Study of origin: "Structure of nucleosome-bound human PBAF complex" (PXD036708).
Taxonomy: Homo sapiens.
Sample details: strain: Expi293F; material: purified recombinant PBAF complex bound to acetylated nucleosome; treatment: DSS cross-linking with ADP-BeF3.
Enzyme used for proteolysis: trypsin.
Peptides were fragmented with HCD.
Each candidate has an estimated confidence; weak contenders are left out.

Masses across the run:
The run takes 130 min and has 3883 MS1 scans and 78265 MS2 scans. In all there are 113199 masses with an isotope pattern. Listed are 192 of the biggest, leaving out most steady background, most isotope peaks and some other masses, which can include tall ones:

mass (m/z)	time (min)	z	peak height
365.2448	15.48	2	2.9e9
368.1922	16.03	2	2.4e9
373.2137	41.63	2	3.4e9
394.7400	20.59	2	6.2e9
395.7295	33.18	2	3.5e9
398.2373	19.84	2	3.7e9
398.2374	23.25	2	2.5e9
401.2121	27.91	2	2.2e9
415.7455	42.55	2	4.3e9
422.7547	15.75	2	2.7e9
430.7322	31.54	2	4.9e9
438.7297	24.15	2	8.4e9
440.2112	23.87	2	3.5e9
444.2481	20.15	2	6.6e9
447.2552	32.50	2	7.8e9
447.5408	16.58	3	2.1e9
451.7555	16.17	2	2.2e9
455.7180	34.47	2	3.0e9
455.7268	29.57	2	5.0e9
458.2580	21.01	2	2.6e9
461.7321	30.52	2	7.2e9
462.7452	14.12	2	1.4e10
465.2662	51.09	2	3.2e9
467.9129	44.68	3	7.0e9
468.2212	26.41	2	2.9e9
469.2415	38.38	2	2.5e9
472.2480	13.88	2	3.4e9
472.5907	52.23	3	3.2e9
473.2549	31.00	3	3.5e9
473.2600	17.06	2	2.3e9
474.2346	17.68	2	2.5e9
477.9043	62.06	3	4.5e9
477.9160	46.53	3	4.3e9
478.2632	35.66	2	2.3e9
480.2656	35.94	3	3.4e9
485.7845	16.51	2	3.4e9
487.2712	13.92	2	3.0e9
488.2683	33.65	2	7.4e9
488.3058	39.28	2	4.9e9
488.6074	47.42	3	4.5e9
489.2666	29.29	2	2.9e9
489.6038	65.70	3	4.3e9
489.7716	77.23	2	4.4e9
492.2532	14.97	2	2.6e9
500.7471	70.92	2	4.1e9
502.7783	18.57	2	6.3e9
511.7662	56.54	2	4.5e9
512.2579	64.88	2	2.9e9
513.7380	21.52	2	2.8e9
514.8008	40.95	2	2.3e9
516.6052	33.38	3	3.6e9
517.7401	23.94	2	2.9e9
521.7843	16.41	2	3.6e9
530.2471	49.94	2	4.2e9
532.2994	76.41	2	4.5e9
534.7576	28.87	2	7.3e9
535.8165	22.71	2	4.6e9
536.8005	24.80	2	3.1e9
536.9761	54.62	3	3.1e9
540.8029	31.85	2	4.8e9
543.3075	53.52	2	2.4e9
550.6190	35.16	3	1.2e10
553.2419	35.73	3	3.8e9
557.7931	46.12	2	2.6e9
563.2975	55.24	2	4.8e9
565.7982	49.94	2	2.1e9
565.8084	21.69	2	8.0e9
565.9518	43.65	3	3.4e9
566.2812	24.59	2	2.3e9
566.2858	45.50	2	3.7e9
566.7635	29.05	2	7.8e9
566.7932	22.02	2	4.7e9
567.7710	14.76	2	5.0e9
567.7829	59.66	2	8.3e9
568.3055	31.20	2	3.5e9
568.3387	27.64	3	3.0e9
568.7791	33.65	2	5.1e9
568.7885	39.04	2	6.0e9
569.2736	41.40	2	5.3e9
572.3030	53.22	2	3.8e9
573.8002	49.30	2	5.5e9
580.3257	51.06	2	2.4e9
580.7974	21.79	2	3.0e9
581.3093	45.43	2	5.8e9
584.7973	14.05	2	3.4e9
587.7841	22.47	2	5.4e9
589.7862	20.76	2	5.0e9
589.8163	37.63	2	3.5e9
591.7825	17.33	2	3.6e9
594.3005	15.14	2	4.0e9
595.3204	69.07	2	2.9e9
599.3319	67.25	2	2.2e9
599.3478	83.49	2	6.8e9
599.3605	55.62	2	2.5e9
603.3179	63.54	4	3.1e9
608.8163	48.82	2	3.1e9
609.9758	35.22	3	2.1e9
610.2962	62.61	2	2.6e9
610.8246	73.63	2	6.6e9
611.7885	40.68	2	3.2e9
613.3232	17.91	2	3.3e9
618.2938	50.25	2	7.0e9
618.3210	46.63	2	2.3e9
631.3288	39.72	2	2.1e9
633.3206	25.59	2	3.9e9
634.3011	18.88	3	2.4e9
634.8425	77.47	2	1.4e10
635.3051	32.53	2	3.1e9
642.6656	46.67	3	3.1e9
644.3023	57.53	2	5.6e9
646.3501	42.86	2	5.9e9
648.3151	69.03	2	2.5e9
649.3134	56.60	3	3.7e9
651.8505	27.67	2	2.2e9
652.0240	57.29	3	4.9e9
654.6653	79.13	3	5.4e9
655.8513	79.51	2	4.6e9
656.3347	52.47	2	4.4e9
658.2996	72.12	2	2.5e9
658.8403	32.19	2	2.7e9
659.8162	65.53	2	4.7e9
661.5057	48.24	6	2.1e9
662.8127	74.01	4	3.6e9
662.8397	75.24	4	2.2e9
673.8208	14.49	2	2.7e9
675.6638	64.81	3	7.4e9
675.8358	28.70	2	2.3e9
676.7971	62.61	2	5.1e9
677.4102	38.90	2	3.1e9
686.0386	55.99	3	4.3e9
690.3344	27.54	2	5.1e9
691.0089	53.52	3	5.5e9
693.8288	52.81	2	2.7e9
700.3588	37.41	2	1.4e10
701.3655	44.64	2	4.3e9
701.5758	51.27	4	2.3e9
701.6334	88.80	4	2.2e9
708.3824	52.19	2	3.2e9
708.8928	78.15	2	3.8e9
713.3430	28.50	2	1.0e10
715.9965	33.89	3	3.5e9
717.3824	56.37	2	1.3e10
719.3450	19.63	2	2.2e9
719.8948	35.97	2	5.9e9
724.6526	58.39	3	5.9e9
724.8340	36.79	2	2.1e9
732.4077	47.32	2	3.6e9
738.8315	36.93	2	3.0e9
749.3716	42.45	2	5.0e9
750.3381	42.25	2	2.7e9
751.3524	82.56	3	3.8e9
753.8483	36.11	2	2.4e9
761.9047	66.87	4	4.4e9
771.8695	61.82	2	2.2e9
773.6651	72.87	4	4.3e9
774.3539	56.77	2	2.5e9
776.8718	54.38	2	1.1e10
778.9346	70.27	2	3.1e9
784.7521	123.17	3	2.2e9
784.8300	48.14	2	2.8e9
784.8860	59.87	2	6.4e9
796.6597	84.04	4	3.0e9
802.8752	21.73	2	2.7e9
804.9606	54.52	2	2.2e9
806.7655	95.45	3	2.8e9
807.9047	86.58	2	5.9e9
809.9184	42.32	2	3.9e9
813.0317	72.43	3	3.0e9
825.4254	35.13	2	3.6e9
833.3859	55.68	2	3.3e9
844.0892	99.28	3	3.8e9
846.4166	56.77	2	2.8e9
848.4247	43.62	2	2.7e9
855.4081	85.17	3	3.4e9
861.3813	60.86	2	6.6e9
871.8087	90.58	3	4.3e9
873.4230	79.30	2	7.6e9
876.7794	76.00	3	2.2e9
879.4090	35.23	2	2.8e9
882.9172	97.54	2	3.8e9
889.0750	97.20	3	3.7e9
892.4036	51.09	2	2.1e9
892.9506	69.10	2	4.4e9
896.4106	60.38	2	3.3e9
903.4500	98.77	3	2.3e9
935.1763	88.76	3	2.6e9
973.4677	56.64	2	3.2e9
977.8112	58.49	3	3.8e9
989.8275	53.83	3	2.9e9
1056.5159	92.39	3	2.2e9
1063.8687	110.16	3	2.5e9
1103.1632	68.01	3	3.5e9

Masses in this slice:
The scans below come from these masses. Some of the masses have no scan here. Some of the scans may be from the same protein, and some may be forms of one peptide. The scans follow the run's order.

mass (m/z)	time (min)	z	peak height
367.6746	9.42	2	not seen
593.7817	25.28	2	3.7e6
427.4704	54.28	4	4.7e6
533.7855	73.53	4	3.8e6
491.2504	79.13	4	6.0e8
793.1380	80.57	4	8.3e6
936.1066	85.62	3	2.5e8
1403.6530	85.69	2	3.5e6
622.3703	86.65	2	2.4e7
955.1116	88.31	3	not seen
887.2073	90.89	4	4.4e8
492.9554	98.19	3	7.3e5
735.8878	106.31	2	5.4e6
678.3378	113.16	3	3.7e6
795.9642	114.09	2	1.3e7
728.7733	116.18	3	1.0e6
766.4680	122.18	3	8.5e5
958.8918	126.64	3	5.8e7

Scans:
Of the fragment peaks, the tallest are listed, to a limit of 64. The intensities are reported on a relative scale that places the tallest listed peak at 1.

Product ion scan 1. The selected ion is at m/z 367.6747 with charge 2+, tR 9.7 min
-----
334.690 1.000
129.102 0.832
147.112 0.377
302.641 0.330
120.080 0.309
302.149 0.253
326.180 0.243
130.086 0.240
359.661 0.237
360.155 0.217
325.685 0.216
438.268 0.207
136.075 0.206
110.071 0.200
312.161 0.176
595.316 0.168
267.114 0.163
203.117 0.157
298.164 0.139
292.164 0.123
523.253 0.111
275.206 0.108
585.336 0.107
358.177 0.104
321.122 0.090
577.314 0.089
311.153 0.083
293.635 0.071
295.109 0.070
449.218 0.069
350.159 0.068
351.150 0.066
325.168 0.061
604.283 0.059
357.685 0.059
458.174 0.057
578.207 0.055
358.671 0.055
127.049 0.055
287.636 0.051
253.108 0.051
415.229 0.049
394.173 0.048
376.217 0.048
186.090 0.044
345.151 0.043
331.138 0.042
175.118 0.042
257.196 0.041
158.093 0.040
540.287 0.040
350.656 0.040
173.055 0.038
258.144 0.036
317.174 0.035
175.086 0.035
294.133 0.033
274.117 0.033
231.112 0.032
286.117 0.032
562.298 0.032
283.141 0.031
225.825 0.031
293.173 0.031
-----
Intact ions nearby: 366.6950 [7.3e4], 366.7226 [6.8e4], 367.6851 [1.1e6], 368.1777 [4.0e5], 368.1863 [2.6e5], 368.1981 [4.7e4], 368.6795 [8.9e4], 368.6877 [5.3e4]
Peptide matches:
#1 GDFGT[Dehydrated]QK (25%)
#2 GD[Dehydrated]FGTQK (10%)
#3 another sequence or form (65%)
These differ only in where the modification sits.
Peak assignments (top candidate):
m/z 129.102: y1-H2O
m/z 147.112: y1
m/z 120.080: imm. F
m/z 130.086: y1-NH3
m/z 358.671: parent-H2O 2+
m/z 415.229: y4
m/z 173.055: b2
m/z 258.144: y2-NH3
m/z 562.298: y5

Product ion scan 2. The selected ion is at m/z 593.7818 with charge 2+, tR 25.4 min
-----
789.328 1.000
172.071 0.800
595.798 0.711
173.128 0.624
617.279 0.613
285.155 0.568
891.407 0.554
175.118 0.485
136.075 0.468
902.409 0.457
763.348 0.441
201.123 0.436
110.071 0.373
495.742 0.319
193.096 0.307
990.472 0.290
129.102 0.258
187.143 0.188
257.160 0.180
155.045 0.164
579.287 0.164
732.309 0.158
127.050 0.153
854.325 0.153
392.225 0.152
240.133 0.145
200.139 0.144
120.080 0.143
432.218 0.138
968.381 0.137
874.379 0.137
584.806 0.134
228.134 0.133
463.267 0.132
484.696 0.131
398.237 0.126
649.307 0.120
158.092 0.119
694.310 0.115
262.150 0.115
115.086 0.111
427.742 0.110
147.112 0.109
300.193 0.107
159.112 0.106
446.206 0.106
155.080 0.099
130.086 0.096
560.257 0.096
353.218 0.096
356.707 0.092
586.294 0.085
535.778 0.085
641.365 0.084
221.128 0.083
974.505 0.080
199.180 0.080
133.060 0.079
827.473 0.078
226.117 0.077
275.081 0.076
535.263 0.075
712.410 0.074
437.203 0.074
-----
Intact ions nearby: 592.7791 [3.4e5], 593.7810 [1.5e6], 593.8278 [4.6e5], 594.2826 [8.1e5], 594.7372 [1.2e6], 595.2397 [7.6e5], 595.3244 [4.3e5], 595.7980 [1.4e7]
Peptide matches:
#1 GNIIGDGPQC[Carbamidomethyl]R (99%)
Peak assignments:
m/z 789.328: y7
m/z 172.071: b2
m/z 617.279: y5
m/z 285.155: b3
m/z 175.118: y1
m/z 902.409: y8
m/z 257.160: a3
m/z 155.045: b2-NH3
m/z 732.309: y6
m/z 398.237: b4
m/z 158.092: y1-NH3
m/z 560.257: y4

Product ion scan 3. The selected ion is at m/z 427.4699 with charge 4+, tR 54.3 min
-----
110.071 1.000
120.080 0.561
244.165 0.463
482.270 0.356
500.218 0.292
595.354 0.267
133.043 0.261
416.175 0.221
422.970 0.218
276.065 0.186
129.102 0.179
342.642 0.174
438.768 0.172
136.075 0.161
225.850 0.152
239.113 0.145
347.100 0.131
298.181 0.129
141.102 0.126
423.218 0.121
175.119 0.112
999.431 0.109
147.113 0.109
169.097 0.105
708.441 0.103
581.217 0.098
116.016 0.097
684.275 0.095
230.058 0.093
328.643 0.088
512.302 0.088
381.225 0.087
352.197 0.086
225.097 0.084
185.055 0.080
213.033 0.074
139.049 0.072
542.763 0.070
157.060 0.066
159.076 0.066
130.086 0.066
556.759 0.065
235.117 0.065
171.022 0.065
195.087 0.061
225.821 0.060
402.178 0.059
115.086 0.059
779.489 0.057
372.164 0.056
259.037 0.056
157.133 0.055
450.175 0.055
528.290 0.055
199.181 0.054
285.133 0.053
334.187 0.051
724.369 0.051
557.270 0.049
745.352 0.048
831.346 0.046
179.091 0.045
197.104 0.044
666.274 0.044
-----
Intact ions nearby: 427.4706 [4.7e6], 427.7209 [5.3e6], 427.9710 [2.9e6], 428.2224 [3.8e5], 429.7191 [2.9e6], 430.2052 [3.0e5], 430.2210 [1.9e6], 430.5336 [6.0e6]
Peptide matches:
#1 C[Carbamidomethyl]DALSHFPALLTHPK (99%)
Peak assignments:
m/z 110.071: imm. H
m/z 120.080: imm. F
m/z 244.165: y2
m/z 482.270: y4
m/z 500.218: b9 2+
m/z 595.354: y5
m/z 133.043: a1
m/z 416.175: b7 2+
m/z 422.970: parent-H2O 4+
m/z 276.065: b2
m/z 129.102: y1-H2O
m/z 342.642: b6 2+
m/z 438.768: y8 2+
m/z 239.113: internal-TH
m/z 347.100: b3
m/z 298.181: y5 2+
m/z 141.102: internal-PA-CO
m/z 423.218: parent-NH3 4+
m/z 999.431: b9
m/z 147.113: y1
m/z 169.097: internal-PA
m/z 708.441: y6
m/z 684.275: b6
m/z 512.302: y9 2+
m/z 381.225: y3
m/z 352.197: internal-LTH
m/z 225.097: internal-SH
m/z 130.086: y1-NH3
m/z 556.759: b10 2+
m/z 235.117: internal-HP
m/z 372.164: internal-SHF
m/z 285.133: internal-HF
m/z 334.187: internal-LTH-H2O
m/z 831.346: b7
m/z 197.104: internal-SH-CO

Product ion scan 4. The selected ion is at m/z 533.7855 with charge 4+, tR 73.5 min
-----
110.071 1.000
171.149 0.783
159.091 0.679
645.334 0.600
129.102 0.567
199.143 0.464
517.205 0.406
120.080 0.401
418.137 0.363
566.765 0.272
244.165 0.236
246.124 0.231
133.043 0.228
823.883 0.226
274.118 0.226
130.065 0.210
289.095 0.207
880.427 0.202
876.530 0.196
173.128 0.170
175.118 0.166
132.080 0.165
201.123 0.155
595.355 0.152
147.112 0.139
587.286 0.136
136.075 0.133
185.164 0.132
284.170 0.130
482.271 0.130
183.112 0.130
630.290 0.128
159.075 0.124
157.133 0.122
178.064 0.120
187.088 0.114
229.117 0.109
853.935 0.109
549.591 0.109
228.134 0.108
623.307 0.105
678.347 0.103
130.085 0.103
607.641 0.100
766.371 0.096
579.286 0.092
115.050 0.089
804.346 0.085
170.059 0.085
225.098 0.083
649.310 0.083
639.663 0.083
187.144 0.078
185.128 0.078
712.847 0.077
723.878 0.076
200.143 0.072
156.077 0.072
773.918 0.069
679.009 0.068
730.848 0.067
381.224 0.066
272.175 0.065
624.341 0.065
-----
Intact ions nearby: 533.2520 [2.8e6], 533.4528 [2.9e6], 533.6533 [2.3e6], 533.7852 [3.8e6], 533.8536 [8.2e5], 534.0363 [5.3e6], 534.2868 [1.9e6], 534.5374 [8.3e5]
Against scan 3, this peptide measures about 425.26 Da heavier. Shared peaks include scan 3's y1, y2, y3, y4 and y5. Moved by the same mass, divided by the ion's charge: scan 3's b9 2+ to 712.847 (b13 2+ here).
Peptide matches:
#1 VVLNC[Carbamidomethyl]DALSHFPALLTHPK (99%)
Peak assignments:
m/z 110.071: imm. H
m/z 171.149: a2
m/z 645.334: y17 3+
m/z 129.102: y1-H2O
m/z 199.143: b2
m/z 120.080: imm. F
m/z 244.165: y2
m/z 133.043: imm. C(cam)
m/z 876.530: y8
m/z 595.355: y5
m/z 147.112: y1
m/z 482.271: y4
m/z 853.935: y15 2+
m/z 130.085: y1-NH3
m/z 607.641: y16 3+
m/z 712.847: b13 2+
m/z 773.918: y14 2+
m/z 381.224: y3
m/z 624.341: y11 2+

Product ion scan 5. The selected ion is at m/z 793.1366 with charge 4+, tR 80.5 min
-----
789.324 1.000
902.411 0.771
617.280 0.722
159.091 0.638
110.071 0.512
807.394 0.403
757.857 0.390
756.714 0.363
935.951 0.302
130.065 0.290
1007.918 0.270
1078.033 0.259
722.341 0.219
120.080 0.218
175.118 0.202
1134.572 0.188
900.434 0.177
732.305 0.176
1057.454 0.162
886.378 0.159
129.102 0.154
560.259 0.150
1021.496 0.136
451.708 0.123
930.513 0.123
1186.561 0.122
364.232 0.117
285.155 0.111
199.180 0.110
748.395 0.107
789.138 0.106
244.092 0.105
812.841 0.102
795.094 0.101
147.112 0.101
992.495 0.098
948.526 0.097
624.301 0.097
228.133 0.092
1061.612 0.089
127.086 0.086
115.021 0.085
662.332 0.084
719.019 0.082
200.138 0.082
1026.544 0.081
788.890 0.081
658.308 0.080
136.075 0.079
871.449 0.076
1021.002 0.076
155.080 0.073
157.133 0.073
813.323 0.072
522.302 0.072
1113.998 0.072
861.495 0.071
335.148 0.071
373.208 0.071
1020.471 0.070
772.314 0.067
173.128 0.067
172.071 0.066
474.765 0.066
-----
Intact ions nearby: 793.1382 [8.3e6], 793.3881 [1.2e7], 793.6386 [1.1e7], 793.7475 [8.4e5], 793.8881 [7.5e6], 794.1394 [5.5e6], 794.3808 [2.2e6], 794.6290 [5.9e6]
Relative to scan 2, the neutral mass is about 1982.97 Da heavier. The peaks in common include scan 2's y1, y4, y5, y6, y7 and y8.
Peptide matches:
#1 LLHSPHQNVC[Carbamidomethyl]EQAVWALGNIIGDGPQC[Carbamidomethyl]R (99%)
Peak assignments:
m/z 789.324: y7
m/z 902.411: y8
m/z 617.280: y5
m/z 159.091: imm. W
m/z 110.071: imm. H
m/z 807.394: b14 2+
m/z 757.857: b13 2+
m/z 756.714: b20 3+
m/z 935.951: b16 2+
m/z 1078.033: b19 2+
m/z 722.341: b12 2+
m/z 175.118: y1
m/z 1134.572: b20 2+
m/z 900.434: b15 2+
m/z 732.305: y6
m/z 560.259: y4
m/z 1021.496: b18 2+ isotope
m/z 451.708: y8 2+
m/z 364.232: b3
m/z 285.155: internal-LGN
m/z 199.180: a2
m/z 789.138: parent-NH3 4+ isotope
m/z 992.495: b17 2+
m/z 624.301: b16 3+
m/z 228.133: internal-NI
m/z 127.086: internal-GP-CO
m/z 719.019: b19 3+
m/z 200.138: internal-NI-CO
m/z 1026.544: b9
m/z 788.890: parent-NH3 4+
m/z 658.308: b11 2+
m/z 1021.002: b18 2+
m/z 155.080: internal-GP
m/z 335.148: y2
m/z 172.071: internal-GN

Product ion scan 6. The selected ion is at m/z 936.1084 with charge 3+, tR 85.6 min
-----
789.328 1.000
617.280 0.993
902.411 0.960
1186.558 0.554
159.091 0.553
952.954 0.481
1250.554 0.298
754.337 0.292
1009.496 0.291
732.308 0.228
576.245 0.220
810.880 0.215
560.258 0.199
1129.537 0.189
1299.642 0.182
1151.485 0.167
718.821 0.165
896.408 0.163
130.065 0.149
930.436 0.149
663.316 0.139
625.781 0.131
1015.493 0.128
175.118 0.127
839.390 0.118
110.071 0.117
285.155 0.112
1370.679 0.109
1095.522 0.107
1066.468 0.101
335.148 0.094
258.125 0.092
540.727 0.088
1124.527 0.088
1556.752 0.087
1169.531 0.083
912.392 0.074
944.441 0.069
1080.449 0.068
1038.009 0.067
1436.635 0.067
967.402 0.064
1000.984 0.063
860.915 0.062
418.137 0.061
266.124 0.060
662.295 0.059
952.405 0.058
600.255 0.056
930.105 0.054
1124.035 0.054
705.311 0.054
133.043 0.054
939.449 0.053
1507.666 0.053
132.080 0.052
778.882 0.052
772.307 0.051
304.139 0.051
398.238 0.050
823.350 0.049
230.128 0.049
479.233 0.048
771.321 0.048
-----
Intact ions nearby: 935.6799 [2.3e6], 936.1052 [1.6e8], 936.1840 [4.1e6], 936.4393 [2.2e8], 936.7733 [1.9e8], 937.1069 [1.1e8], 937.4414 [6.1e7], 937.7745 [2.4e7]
Relative to scan 5, the neutral mass is about 363.21 Da lighter. Recurring here: that scan's y1, y2, y4, y5, y6, y7 and y8. Shifted by that mass, divided by the ion's charge: that scan's b9 to 663.316 (b6 here), b12 2+ to 540.727 (b9 2+ here), b13 2+ to 576.245 (b10 2+ here), b14 2+ to 625.781 (b11 2+ here), b15 2+ to 718.821 (b12 2+ here).
Peptide matches:
#1 SPHQNVC[Carbamidomethyl]EQAVWALGNIIGDGPQC[Carbamidomethyl]R (98%)
Peak assignments:
m/z 789.328: y7
m/z 617.280: y5
m/z 902.411: y8
m/z 1186.558: y11
m/z 159.091: imm. W
m/z 952.954: b17 2+
m/z 1250.554: b11
m/z 754.337: b13 2+
m/z 1009.496: b18 2+
m/z 732.308: y6
m/z 576.245: b10 2+
m/z 810.880: b14 2+
m/z 560.258: y4
m/z 1129.537: y10
m/z 1299.642: y12
m/z 1151.485: b10
m/z 718.821: b12 2+
m/z 896.408: b16 2+
m/z 930.436: parent-NH3 3+
m/z 663.316: b6
m/z 625.781: b11 2+
m/z 1015.493: y9
m/z 175.118: y1
m/z 839.390: b15 2+
m/z 110.071: imm. H
m/z 285.155: internal-LGN
m/z 1370.679: y13
m/z 1095.522: b20 2+
m/z 335.148: y2
m/z 258.125: internal-WA
m/z 540.727: b9 2+
m/z 1124.527: b21 2+ isotope
m/z 1556.752: y14
m/z 1169.531: y11-NH3
m/z 944.441: b17-NH3 2+
m/z 1080.449: b9
m/z 1038.009: b19 2+
m/z 1436.635: b12
m/z 1000.984: b18-NH3 2+
m/z 418.137: internal-C[Carbamidomethyl]EQ
m/z 266.124: internal-HQ
m/z 600.255: y5-NH3
m/z 930.105: parent-H2O 3+
m/z 1124.035: b21 2+
m/z 133.043: imm. C(cam)
m/z 1507.666: b13
m/z 778.882: y14 2+
m/z 772.307: y7-NH3
m/z 304.139: b3-H2O
m/z 398.238: internal-LGNI
m/z 823.350: b7
m/z 230.128: internal-WA-CO
m/z 479.233: internal-HQNV
m/z 771.321: y7-H2O

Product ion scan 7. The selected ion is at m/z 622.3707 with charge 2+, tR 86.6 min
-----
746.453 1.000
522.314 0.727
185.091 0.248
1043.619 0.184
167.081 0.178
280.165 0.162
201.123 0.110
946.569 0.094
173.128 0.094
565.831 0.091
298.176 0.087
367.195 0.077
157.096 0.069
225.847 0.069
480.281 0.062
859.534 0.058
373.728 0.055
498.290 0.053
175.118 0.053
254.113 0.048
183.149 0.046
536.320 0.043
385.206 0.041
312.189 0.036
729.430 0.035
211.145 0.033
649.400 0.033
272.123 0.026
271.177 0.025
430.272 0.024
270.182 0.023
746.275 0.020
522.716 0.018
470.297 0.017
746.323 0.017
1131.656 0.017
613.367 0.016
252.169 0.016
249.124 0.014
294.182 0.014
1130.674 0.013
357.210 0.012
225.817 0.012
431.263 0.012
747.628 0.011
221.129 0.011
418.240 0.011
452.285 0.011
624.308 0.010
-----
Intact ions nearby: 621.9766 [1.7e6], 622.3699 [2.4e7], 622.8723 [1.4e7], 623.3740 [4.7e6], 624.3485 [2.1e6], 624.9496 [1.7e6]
Peptide matches:
#1 ISPSIPITFLR (99%)
Peak assignments:
m/z 746.453: y6
m/z 522.314: y9 2+
m/z 185.091: internal-SP
m/z 1043.619: y9
m/z 167.081: internal-SP-H2O
m/z 280.165: b3-H2O
m/z 201.123: b2
m/z 946.569: y8
m/z 173.128: a2
m/z 565.831: y10 2+
m/z 298.176: b3
m/z 367.195: b4-H2O
m/z 157.096: internal-SP-CO
m/z 480.281: b5-H2O
m/z 859.534: y7
m/z 373.728: y6 2+
m/z 498.290: b5
m/z 175.118: y1
m/z 254.113: internal-SPS-H2O
m/z 183.149: internal-IP-CO
m/z 536.320: y4
m/z 385.206: b4
m/z 312.189: internal-PIT
m/z 729.430: y6-NH3
m/z 211.145: internal-IP
m/z 649.400: y5
m/z 272.123: internal-SPS
m/z 271.177: y2-NH3
m/z 430.272: y7 2+
m/z 270.182: a3
m/z 470.297: a5
m/z 613.367: parent-H2O 2+
m/z 249.124: internal-TF
m/z 294.182: internal-PIT-H2O
m/z 357.210: a4
m/z 221.129: internal-TF-CO
m/z 418.240: y3-NH3

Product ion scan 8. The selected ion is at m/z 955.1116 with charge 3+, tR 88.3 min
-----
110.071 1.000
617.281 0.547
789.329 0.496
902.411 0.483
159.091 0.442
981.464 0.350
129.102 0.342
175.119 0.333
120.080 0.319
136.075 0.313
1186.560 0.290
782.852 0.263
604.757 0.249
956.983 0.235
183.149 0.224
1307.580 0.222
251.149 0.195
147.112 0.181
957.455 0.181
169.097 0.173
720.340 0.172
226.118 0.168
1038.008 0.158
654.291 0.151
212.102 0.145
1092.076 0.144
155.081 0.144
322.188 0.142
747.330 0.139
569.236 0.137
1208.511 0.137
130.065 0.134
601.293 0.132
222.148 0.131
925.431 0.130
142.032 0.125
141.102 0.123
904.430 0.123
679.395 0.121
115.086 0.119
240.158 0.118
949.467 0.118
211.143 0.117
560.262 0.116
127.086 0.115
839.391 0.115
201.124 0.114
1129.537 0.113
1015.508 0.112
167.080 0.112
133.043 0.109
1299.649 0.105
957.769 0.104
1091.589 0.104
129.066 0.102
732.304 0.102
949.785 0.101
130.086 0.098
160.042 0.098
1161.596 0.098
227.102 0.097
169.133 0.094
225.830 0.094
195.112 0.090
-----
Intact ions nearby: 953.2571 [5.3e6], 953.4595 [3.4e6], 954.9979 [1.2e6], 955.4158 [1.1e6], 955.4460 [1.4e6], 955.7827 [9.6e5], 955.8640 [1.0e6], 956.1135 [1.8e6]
Relative to scan 6, this peptide measures about 57.01 Da heavier. The peaks in common include scan 6's y5, y6, y7, y8, y9, y10, y11 and y12. Shifted by that mass, divided by the ion's charge: that scan's b6 to 720.340, b9 2+ to 569.236, b10 to 1208.511, b10 2+ to 604.757, b11 to 1307.580.
Peptide matches:
#1 SPH[Carbamidomethyl]QNVC[Carbamidomethyl]EQAVWALGNIIGDGPQC[Carbamidomethyl]R (65%)
#2 another sequence or form (35%)
Peak assignments:
m/z 110.071: imm. H
m/z 617.281: y5
m/z 789.329: y7
m/z 902.411: y8
m/z 159.091: imm. W
m/z 981.464: b17 2+
m/z 175.119: y1
m/z 1186.560: y11
m/z 782.852: b13 2+
m/z 604.757: b10 2+
m/z 1307.580: b11
m/z 720.340: b6
m/z 226.118: internal-PQ
m/z 1038.008: b18 2+
m/z 654.291: b11 2+
m/z 155.081: internal-GP
m/z 747.330: b12 2+
m/z 569.236: b9 2+
m/z 1208.511: b10
m/z 560.262: y4
m/z 127.086: internal-GP-CO
m/z 839.391: b14 2+
m/z 1129.537: y10
m/z 1015.508: y9
m/z 167.080: b2-H2O
m/z 133.043: imm. C(cam)
m/z 1299.649: y12
m/z 732.304: y6

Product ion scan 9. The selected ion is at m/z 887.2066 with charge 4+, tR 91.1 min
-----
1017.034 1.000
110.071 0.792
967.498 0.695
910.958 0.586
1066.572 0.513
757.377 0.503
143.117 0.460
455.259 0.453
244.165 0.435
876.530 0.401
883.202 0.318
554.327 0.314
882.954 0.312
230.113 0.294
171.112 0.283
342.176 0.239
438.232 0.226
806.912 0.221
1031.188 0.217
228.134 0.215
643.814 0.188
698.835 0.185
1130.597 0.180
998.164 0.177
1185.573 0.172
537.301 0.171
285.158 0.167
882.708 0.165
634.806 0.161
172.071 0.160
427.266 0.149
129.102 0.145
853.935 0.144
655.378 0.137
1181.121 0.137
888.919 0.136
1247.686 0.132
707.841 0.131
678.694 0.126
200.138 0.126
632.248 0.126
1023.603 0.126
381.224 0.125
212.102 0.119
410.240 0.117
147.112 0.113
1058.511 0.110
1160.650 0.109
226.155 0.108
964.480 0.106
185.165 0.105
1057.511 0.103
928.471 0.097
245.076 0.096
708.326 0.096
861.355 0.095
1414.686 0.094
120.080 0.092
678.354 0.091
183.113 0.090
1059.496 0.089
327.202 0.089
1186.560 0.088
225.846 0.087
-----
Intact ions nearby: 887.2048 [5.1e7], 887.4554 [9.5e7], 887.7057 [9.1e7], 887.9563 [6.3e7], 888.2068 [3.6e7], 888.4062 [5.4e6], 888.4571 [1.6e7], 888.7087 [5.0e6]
Relative to scan 4, the neutral mass is about 1413.68 Da heavier. Recurring here: scan 4's y1, y2, y3, y8 and y15 2+.
Peptide matches:
#1 AVGNIVTGTDEQTQVVLNC[Carbamidomethyl]DALSHFPALLTHPK (99%)
Peak assignments:
m/z 1017.034: y18 2+
m/z 110.071: imm. H
m/z 967.498: y17 2+
m/z 910.958: y16 2+
m/z 1066.572: y19 2+
m/z 143.117: a2
m/z 455.259: b5
m/z 244.165: y2
m/z 876.530: y8
m/z 883.202: parent-NH3 4+ isotope
m/z 554.327: b6
m/z 882.954: parent-NH3 4+
m/z 230.113: internal-QT
m/z 171.112: b2
m/z 342.176: b4
m/z 438.232: b5-NH3
m/z 1031.188: y28 3+
m/z 228.134: b3
m/z 1130.597: y20 2+
m/z 998.164: y27 3+
m/z 1185.573: b12
m/z 537.301: b6-NH3
m/z 882.708: parent-H2O 4+
m/z 172.071: internal-GN
m/z 427.266: a5
m/z 129.102: y1-H2O
m/z 853.935: y15 2+
m/z 655.378: b7
m/z 1181.121: y21 2+
m/z 1247.686: y11
m/z 678.694: y18 3+ isotope
m/z 200.138: a3
m/z 1023.603: y9
m/z 381.224: y3
m/z 212.102: internal-QT-H2O
m/z 147.112: y1
m/z 1058.511: b11 isotope
m/z 1160.650: y10
m/z 226.155: y2-H2O
m/z 964.480: y26 3+
m/z 1057.511: b11
m/z 928.471: b10
m/z 245.076: internal-DE
m/z 1414.686: b14
m/z 120.080: imm. F
m/z 678.354: y18 3+
m/z 327.202: internal-NIV

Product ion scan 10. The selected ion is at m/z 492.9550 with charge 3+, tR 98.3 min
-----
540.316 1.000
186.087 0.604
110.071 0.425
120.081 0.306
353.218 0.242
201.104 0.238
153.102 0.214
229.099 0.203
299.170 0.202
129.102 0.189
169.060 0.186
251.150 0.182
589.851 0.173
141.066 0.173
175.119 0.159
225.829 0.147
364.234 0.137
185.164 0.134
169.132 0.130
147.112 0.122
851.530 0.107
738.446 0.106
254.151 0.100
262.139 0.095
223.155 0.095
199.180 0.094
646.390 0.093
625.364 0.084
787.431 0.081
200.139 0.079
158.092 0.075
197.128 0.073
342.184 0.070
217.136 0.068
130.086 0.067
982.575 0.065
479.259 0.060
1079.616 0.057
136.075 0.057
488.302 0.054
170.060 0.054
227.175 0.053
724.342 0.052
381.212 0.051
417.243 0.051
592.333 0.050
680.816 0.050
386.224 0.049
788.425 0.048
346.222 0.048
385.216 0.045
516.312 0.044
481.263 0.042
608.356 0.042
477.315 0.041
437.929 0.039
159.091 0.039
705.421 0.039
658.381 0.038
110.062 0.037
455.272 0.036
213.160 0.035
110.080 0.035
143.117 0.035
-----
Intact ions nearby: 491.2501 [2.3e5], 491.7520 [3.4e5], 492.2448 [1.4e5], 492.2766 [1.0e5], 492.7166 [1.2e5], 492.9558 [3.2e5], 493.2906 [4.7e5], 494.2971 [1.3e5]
Peptide matches:
#1 ANLVPMIIHLLDK (99%)
Peak assignments:
m/z 540.316: y9 2+
m/z 186.087: b2
m/z 110.071: imm. H
m/z 201.104: internal-PM-CO
m/z 229.099: internal-PM
m/z 299.170: b3
m/z 129.102: y1-H2O
m/z 169.060: b2-NH3
m/z 251.150: internal-IH
m/z 589.851: y10 2+
m/z 364.234: internal-IIH
m/z 185.164: internal-LV-CO
m/z 169.132: internal-VP-CO
m/z 147.112: y1
m/z 851.530: y7
m/z 738.446: y6
m/z 262.139: y2
m/z 223.155: internal-IH-CO
m/z 199.180: internal-II-CO
m/z 646.390: y11 2+
m/z 625.364: y5
m/z 158.092: a2
m/z 197.128: internal-VP
m/z 342.184: internal-PMI
m/z 130.086: y1-NH3
m/z 982.575: y8
m/z 479.259: internal-HLLD
m/z 1079.616: y9
m/z 488.302: y4
m/z 227.175: internal-II
m/z 381.212: b4-NH3
m/z 608.356: b11 2+
m/z 477.315: internal-IIHL
m/z 213.160: internal-LV

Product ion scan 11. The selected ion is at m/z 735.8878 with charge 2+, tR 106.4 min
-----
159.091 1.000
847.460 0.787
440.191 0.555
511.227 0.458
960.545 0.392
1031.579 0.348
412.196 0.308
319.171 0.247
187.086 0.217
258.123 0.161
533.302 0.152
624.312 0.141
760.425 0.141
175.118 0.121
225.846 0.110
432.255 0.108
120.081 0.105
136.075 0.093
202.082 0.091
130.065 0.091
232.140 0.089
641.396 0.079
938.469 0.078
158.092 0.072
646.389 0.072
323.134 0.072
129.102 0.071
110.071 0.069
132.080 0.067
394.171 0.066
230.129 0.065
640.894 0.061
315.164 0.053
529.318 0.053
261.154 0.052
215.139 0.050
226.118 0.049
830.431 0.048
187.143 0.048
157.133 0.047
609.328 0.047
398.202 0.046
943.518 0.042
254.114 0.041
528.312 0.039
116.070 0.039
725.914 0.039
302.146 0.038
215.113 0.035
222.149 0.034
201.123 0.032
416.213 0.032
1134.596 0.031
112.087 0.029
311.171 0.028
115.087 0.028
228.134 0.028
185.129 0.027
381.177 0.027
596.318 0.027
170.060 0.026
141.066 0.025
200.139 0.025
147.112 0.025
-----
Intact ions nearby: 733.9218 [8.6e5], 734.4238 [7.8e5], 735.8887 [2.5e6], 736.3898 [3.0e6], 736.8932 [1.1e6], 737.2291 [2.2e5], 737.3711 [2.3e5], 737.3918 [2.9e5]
Peptide matches:
#1 [Glu->pyro-Glu]-EAAWAISNLTISGR (75%)
#2 another sequence or form (25%)
Peak assignments:
m/z 159.091: imm. W
m/z 847.460: y8
m/z 440.191: b4
m/z 511.227: b5
m/z 960.545: y9
m/z 1031.579: y10
m/z 412.196: a4
m/z 319.171: y3
m/z 258.123: internal-AW
m/z 533.302: y5
m/z 624.312: b6
m/z 760.425: y7
m/z 175.118: y1
m/z 432.255: y4
m/z 202.082: internal-SN
m/z 232.140: y2
m/z 938.469: b9
m/z 158.092: y1-NH3
m/z 646.389: y6
m/z 230.129: internal-AW-CO
m/z 315.164: internal-ISN
m/z 215.139: internal-LT
m/z 226.118: a3
m/z 830.431: y8-NH3
m/z 187.143: internal-LT-CO
m/z 157.133: internal-AI-CO
m/z 609.328: y11 2+
m/z 943.518: y9-NH3
m/z 254.114: b3
m/z 302.146: y3-NH3
m/z 215.113: y2-NH3
m/z 201.123: internal-IS
m/z 416.213: internal-SNLT
m/z 1134.596: b11-H2O
m/z 112.087: imm. R-NH3
m/z 228.134: internal-NL
m/z 185.129: internal-AI
m/z 596.318: a6
m/z 200.139: internal-NL-CO

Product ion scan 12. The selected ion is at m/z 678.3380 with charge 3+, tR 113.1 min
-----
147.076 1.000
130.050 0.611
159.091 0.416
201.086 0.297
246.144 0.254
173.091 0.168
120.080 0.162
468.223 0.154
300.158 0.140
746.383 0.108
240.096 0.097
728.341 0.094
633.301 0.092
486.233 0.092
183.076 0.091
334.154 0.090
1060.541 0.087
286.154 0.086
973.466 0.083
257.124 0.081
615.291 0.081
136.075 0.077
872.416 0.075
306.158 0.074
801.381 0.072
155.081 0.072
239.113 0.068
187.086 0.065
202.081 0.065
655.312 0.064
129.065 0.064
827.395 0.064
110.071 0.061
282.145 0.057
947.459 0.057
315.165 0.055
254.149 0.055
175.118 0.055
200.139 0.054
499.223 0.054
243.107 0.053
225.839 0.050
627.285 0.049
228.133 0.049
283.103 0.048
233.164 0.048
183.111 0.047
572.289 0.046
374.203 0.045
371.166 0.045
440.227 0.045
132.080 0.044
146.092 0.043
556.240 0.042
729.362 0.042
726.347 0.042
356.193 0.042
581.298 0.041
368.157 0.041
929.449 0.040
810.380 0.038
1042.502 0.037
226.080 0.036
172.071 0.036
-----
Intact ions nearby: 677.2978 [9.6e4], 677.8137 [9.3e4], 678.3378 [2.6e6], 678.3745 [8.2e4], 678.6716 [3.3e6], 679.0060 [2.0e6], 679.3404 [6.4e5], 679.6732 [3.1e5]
Peptide matches:
#1 EAVWFLSNITAGNQQQVQ (99%)
Peak assignments:
m/z 147.076: y1
m/z 130.050: y1-NH3
m/z 159.091: imm. W
m/z 201.086: b2
m/z 246.144: y2
m/z 173.091: a2
m/z 120.080: imm. F
m/z 468.223: b4-H2O
m/z 300.158: b3
m/z 746.383: b6
m/z 633.301: b5
m/z 486.233: b4
m/z 183.076: b2-H2O
m/z 334.154: internal-WF
m/z 1060.541: b9
m/z 286.154: internal-VW
m/z 973.466: y9
m/z 257.124: internal-QQ
m/z 615.291: b5-H2O
m/z 872.416: y8
m/z 306.158: internal-WF-CO
m/z 801.381: y7
m/z 202.081: internal-SN
m/z 129.065: y1-H2O
m/z 282.145: b3-H2O
m/z 947.459: b8
m/z 315.165: internal-LSN
m/z 499.223: internal-NQQQ
m/z 243.107: internal-NQ
m/z 228.133: y2-H2O
m/z 374.203: y3
m/z 371.166: internal-NQQ
m/z 356.193: y3-H2O
m/z 929.449: b8-H2O
m/z 172.071: internal-GN

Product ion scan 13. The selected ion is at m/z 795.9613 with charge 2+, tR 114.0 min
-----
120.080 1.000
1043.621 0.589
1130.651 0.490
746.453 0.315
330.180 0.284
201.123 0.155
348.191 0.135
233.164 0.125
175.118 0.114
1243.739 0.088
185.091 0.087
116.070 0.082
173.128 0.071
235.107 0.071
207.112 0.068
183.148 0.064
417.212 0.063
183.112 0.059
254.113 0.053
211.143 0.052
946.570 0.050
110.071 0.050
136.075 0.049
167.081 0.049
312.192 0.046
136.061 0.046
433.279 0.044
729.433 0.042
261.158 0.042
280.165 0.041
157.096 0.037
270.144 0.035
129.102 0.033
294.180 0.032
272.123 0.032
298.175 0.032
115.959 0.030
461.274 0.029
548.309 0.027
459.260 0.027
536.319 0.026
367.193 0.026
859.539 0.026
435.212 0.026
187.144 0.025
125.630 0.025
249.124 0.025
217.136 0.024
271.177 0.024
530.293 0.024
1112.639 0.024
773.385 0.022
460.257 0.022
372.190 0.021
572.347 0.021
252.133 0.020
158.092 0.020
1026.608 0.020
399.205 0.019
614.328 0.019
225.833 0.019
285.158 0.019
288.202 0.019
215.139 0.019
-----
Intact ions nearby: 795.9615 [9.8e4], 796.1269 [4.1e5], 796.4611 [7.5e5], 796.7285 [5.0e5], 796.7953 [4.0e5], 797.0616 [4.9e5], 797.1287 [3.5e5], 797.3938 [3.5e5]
Against scan 7, this peptide measures about 347.18 Da heavier. The peaks in common include scan 7's b2, y1, y4, y6, y7, y8 and y9.
Peptide matches:
#1 LSFISPSIPITFLR (99%)
Peak assignments:
m/z 120.080: imm. F
m/z 1043.621: y9
m/z 1130.651: y10
m/z 746.453: y6
m/z 330.180: b3-H2O
m/z 201.123: b2
m/z 348.191: b3
m/z 233.164: internal-FI-CO
m/z 175.118: y1
m/z 1243.739: y11
m/z 185.091: internal-SP
m/z 173.128: a2
m/z 235.107: internal-SF
m/z 207.112: internal-SF-CO
m/z 183.148: internal-IP-CO
m/z 183.112: b2-H2O
m/z 254.113: internal-SPS-H2O
m/z 211.143: internal-IP
m/z 946.570: y8
m/z 167.081: internal-SP-H2O
m/z 312.192: internal-PIT
m/z 433.279: a4
m/z 729.433: y6-NH3
m/z 261.158: internal-FI
m/z 280.165: internal-ISP-H2O
m/z 157.096: internal-SP-CO
m/z 294.180: internal-PIT-H2O
m/z 272.123: internal-SPS
m/z 298.175: internal-ISP
m/z 461.274: b4
m/z 548.309: b5
m/z 459.260: internal-PITF
m/z 536.319: y4
m/z 859.539: y7
m/z 187.144: internal-IT-CO
m/z 249.124: internal-TF
m/z 271.177: y2-NH3
m/z 530.293: b5-H2O
m/z 1112.639: y10-H2O
m/z 158.092: y1-NH3
m/z 288.202: y2
m/z 215.139: internal-IT

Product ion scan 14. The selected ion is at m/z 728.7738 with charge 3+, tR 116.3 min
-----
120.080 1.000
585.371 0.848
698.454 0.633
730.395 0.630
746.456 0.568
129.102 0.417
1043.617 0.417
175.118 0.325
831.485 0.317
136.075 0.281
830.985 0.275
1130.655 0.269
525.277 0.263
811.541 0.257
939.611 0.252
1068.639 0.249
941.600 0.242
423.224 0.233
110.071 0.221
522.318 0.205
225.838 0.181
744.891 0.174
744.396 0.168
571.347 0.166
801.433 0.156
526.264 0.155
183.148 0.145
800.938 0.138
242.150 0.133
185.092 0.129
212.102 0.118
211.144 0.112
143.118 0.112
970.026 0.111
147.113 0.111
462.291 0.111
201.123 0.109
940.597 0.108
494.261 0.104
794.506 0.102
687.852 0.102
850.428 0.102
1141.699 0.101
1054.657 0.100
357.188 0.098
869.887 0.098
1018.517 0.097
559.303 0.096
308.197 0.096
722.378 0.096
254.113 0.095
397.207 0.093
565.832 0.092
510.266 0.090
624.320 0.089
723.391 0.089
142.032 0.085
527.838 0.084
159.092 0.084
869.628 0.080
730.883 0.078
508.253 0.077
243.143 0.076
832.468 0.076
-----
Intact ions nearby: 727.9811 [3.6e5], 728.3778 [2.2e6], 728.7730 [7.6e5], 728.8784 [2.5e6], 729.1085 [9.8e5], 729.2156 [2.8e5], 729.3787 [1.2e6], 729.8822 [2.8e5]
Against scan 13, the neutral mass is about 593.39 Da heavier. Shared peaks include that scan's y1, y6, y9 and y10. Shifted by that mass: that scan's b2 to 794.506 (b8 here), b3 to 941.600 (b9 here), b4 to 1054.657 (b10 here), b5 to 1141.699 (b11 here).
Peptide matches:
#1 GVVKPLLSFISPSIPITFLR (75%)
#2 another sequence or form (25%)
Peak assignments:
m/z 120.080: imm. F
m/z 746.456: y6
m/z 129.102: a2
m/z 1043.617: y9
m/z 175.118: y1
m/z 1130.655: y10
m/z 941.600: b9
m/z 522.318: y9 2+
m/z 571.347: b11 2+
m/z 462.291: b9-H2O 2+
m/z 794.506: b8
m/z 1141.699: b11
m/z 1054.657: b10
m/z 565.832: y10 2+
m/z 527.838: b10 2+

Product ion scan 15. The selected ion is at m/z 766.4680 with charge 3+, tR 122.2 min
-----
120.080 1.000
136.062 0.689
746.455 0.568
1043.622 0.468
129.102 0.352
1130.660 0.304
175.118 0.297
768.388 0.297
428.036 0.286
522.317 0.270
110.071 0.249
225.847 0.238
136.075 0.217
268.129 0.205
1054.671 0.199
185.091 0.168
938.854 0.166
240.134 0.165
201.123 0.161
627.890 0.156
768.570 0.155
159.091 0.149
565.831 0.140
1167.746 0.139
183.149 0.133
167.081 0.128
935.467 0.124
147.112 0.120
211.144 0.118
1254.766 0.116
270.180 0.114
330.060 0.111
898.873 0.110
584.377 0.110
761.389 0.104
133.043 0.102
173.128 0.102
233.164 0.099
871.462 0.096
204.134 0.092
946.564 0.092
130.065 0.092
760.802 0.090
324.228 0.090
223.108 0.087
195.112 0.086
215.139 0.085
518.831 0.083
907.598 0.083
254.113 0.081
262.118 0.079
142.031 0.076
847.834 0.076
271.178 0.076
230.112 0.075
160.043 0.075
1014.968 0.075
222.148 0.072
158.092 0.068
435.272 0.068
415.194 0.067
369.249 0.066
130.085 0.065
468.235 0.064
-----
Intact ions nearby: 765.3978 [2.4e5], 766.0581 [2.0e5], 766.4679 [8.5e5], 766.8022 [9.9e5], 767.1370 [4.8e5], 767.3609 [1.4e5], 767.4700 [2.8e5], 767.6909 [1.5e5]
Against scan 13, this peptide measures about 706.47 Da heavier. Shared peaks include scan 13's y1, y6, y8, y9 and y10. Shifted by that mass: that scan's b2 to 907.598 (b9 here), b3 to 1054.671 (b10 here), b4 to 1167.746 (b11 here), b5 to 1254.766 (b12 here).
Peptide matches:
#1 LGVVKPLLSFISPSIPITFLR (99%)
Peak assignments:
m/z 120.080: imm. F
m/z 746.455: y6
m/z 1043.622: y9
m/z 1130.660: y10
m/z 175.118: y1
m/z 522.317: y9 2+
m/z 1054.671: b10
m/z 185.091: internal-SP
m/z 201.123: internal-LS
m/z 627.890: b12 2+
m/z 565.831: y10 2+
m/z 1167.746: b11
m/z 183.149: internal-PL-CO
m/z 167.081: internal-SP-H2O
m/z 211.144: internal-PL
m/z 1254.766: b12
m/z 270.180: b3
m/z 584.377: b11 2+
m/z 173.128: internal-LS-CO
m/z 946.564: y8
m/z 760.802: parent-NH3 3+
m/z 324.228: internal-PLL
m/z 215.139: internal-IT
m/z 518.831: b10-H2O 2+
m/z 907.598: b9
m/z 271.178: y2-NH3
m/z 158.092: y1-NH3
m/z 435.272: y3
m/z 369.249: b4

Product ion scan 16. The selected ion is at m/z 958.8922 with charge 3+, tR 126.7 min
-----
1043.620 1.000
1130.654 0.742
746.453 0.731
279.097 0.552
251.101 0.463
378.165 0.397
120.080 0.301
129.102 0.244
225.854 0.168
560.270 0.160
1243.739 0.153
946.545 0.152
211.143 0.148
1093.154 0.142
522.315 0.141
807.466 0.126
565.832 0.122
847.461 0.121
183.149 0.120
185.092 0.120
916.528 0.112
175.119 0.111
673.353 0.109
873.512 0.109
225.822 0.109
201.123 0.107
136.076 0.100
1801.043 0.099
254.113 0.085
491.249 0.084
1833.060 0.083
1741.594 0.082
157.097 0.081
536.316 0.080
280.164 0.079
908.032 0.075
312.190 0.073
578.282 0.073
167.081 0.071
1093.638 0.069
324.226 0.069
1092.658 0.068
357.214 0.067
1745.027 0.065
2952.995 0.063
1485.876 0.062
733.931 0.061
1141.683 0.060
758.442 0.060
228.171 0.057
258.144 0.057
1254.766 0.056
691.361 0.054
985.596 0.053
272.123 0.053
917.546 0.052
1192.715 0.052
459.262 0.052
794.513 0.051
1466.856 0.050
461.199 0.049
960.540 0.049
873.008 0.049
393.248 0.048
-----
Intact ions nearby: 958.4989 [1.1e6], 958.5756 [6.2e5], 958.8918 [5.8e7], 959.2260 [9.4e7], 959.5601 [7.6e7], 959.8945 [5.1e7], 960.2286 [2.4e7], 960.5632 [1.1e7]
Relative to scan 15, this peptide measures about 577.27 Da heavier. Recurring here: scan 15's y1, y6, y9, y9 2+, y10 and y10 2+. Moved by the same mass, divided by the ion's charge: that scan's b3 to 847.461 (b8 here), b11 to 1745.027 (b16 here), b11 2+ to 873.008 (b16 2+ here), b12 2+ to 916.528 (b17 2+ here).
Peptide matches:
#1 DYVISLGVVKPLLSFISPSIPITFLR (99%)
Peak assignments:
m/z 1043.620: y9
m/z 1130.654: y10
m/z 746.453: y6
m/z 279.097: b2
m/z 251.101: a2
m/z 378.165: b3
m/z 120.080: imm. F
m/z 129.102: internal-GV-CO
m/z 560.270: b5-H2O
m/z 1243.739: y11
m/z 211.143: internal-PL
m/z 1093.154: y20 2+ isotope
m/z 522.315: y9 2+
m/z 807.466: b15-H2O 2+
m/z 565.832: y10 2+
m/z 847.461: b8
m/z 183.149: internal-PL-CO
m/z 185.092: internal-SP
m/z 916.528: b17 2+
m/z 175.119: y1
m/z 673.353: b6-H2O
m/z 201.123: internal-IS
m/z 136.076: imm. Y
m/z 1801.043: y16
m/z 254.113: internal-SPS-H2O
m/z 491.249: b4
m/z 157.097: internal-GV
m/z 536.316: y4
m/z 312.190: internal-PIT
m/z 578.282: b5
m/z 167.081: internal-SP-H2O
m/z 324.226: internal-PLL
m/z 1092.658: y20 2+
m/z 357.214: internal-SLGV
m/z 1745.027: b16
m/z 733.931: b14-H2O 2+
m/z 228.171: internal-VK
m/z 258.144: internal-SLG
m/z 691.361: b6
m/z 272.123: internal-SPS
m/z 1192.715: y22 2+
m/z 459.262: internal-PITF
m/z 1466.856: b14-H2O
m/z 873.008: b16 2+

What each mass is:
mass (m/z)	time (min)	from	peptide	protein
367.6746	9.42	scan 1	GDFGT[Dehydrated]QK (only a guess)	KPNA4 (or a close relative), if the peptide is right
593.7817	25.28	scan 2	GNIIGDGPQC[Carbamidomethyl]R	KPNA4 (or a close relative)
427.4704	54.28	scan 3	C[Carbamidomethyl]DALSHFPALLTHPK	KPNA4
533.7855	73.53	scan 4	VVLNC[Carbamidomethyl]DALSHFPALLTHPK	KPNA4
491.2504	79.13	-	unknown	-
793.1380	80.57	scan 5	LLHSPHQNVC[Carbamidomethyl]EQAVWALGNIIGDGPQC[Carbamidomethyl]R	KPNA4
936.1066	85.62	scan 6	SPHQNVC[Carbamidomethyl]EQAVWALGNIIGDGPQC[Carbamidomethyl]R	KPNA4 (or a close relative)
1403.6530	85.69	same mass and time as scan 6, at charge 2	SPHQNVC[Carbamidomethyl]EQAVWALGNIIGDGPQC[Carbamidomethyl]R	KPNA4 (or a close relative)
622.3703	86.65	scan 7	ISPSIPITFLR	KPNA4 (or a close relative)
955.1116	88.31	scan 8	SPH[Carbamidomethyl]QNVC[Carbamidomethyl]EQAVWALGNIIGDGPQC[Carbamidomethyl]R (uncertain)	KPNA4 (or a close relative), if the peptide is right
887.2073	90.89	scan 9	AVGNIVTGTDEQTQVVLNC[Carbamidomethyl]DALSHFPALLTHPK	KPNA4
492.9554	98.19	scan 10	ANLVPMIIHLLDK	KPNA4
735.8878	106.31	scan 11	[Glu->pyro-Glu]-EAAWAISNLTISGR (uncertain)	KPNA4 (or a close relative), if the peptide is right
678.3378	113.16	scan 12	EAVWFLSNITAGNQQQVQ	KPNA4 (or a close relative)
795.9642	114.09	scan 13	LSFISPSIPITFLR	KPNA4 (or a close relative)
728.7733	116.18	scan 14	GVVKPLLSFISPSIPITFLR (uncertain)	KPNA4 (or a close relative), if the peptide is right
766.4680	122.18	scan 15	LGVVKPLLSFISPSIPITFLR	KPNA4 (or a close relative)
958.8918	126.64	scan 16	DYVISLGVVKPLLSFISPSIPITFLR	KPNA4 (or a close relative)

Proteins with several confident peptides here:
- Scans 2, 3, 4, 5, 6, 7, 9, 10, 12, 13, 15 and 16: 12 peptides of Importin subunit alpha-3 (KPNA4, O00629). These scans cover residues 165-218, 307-339, 345-362 and 367-379 of its 521 residues. 7 of the peptides could also come from a close relative. Scans 1, 8, 11 and 14 may belong here too.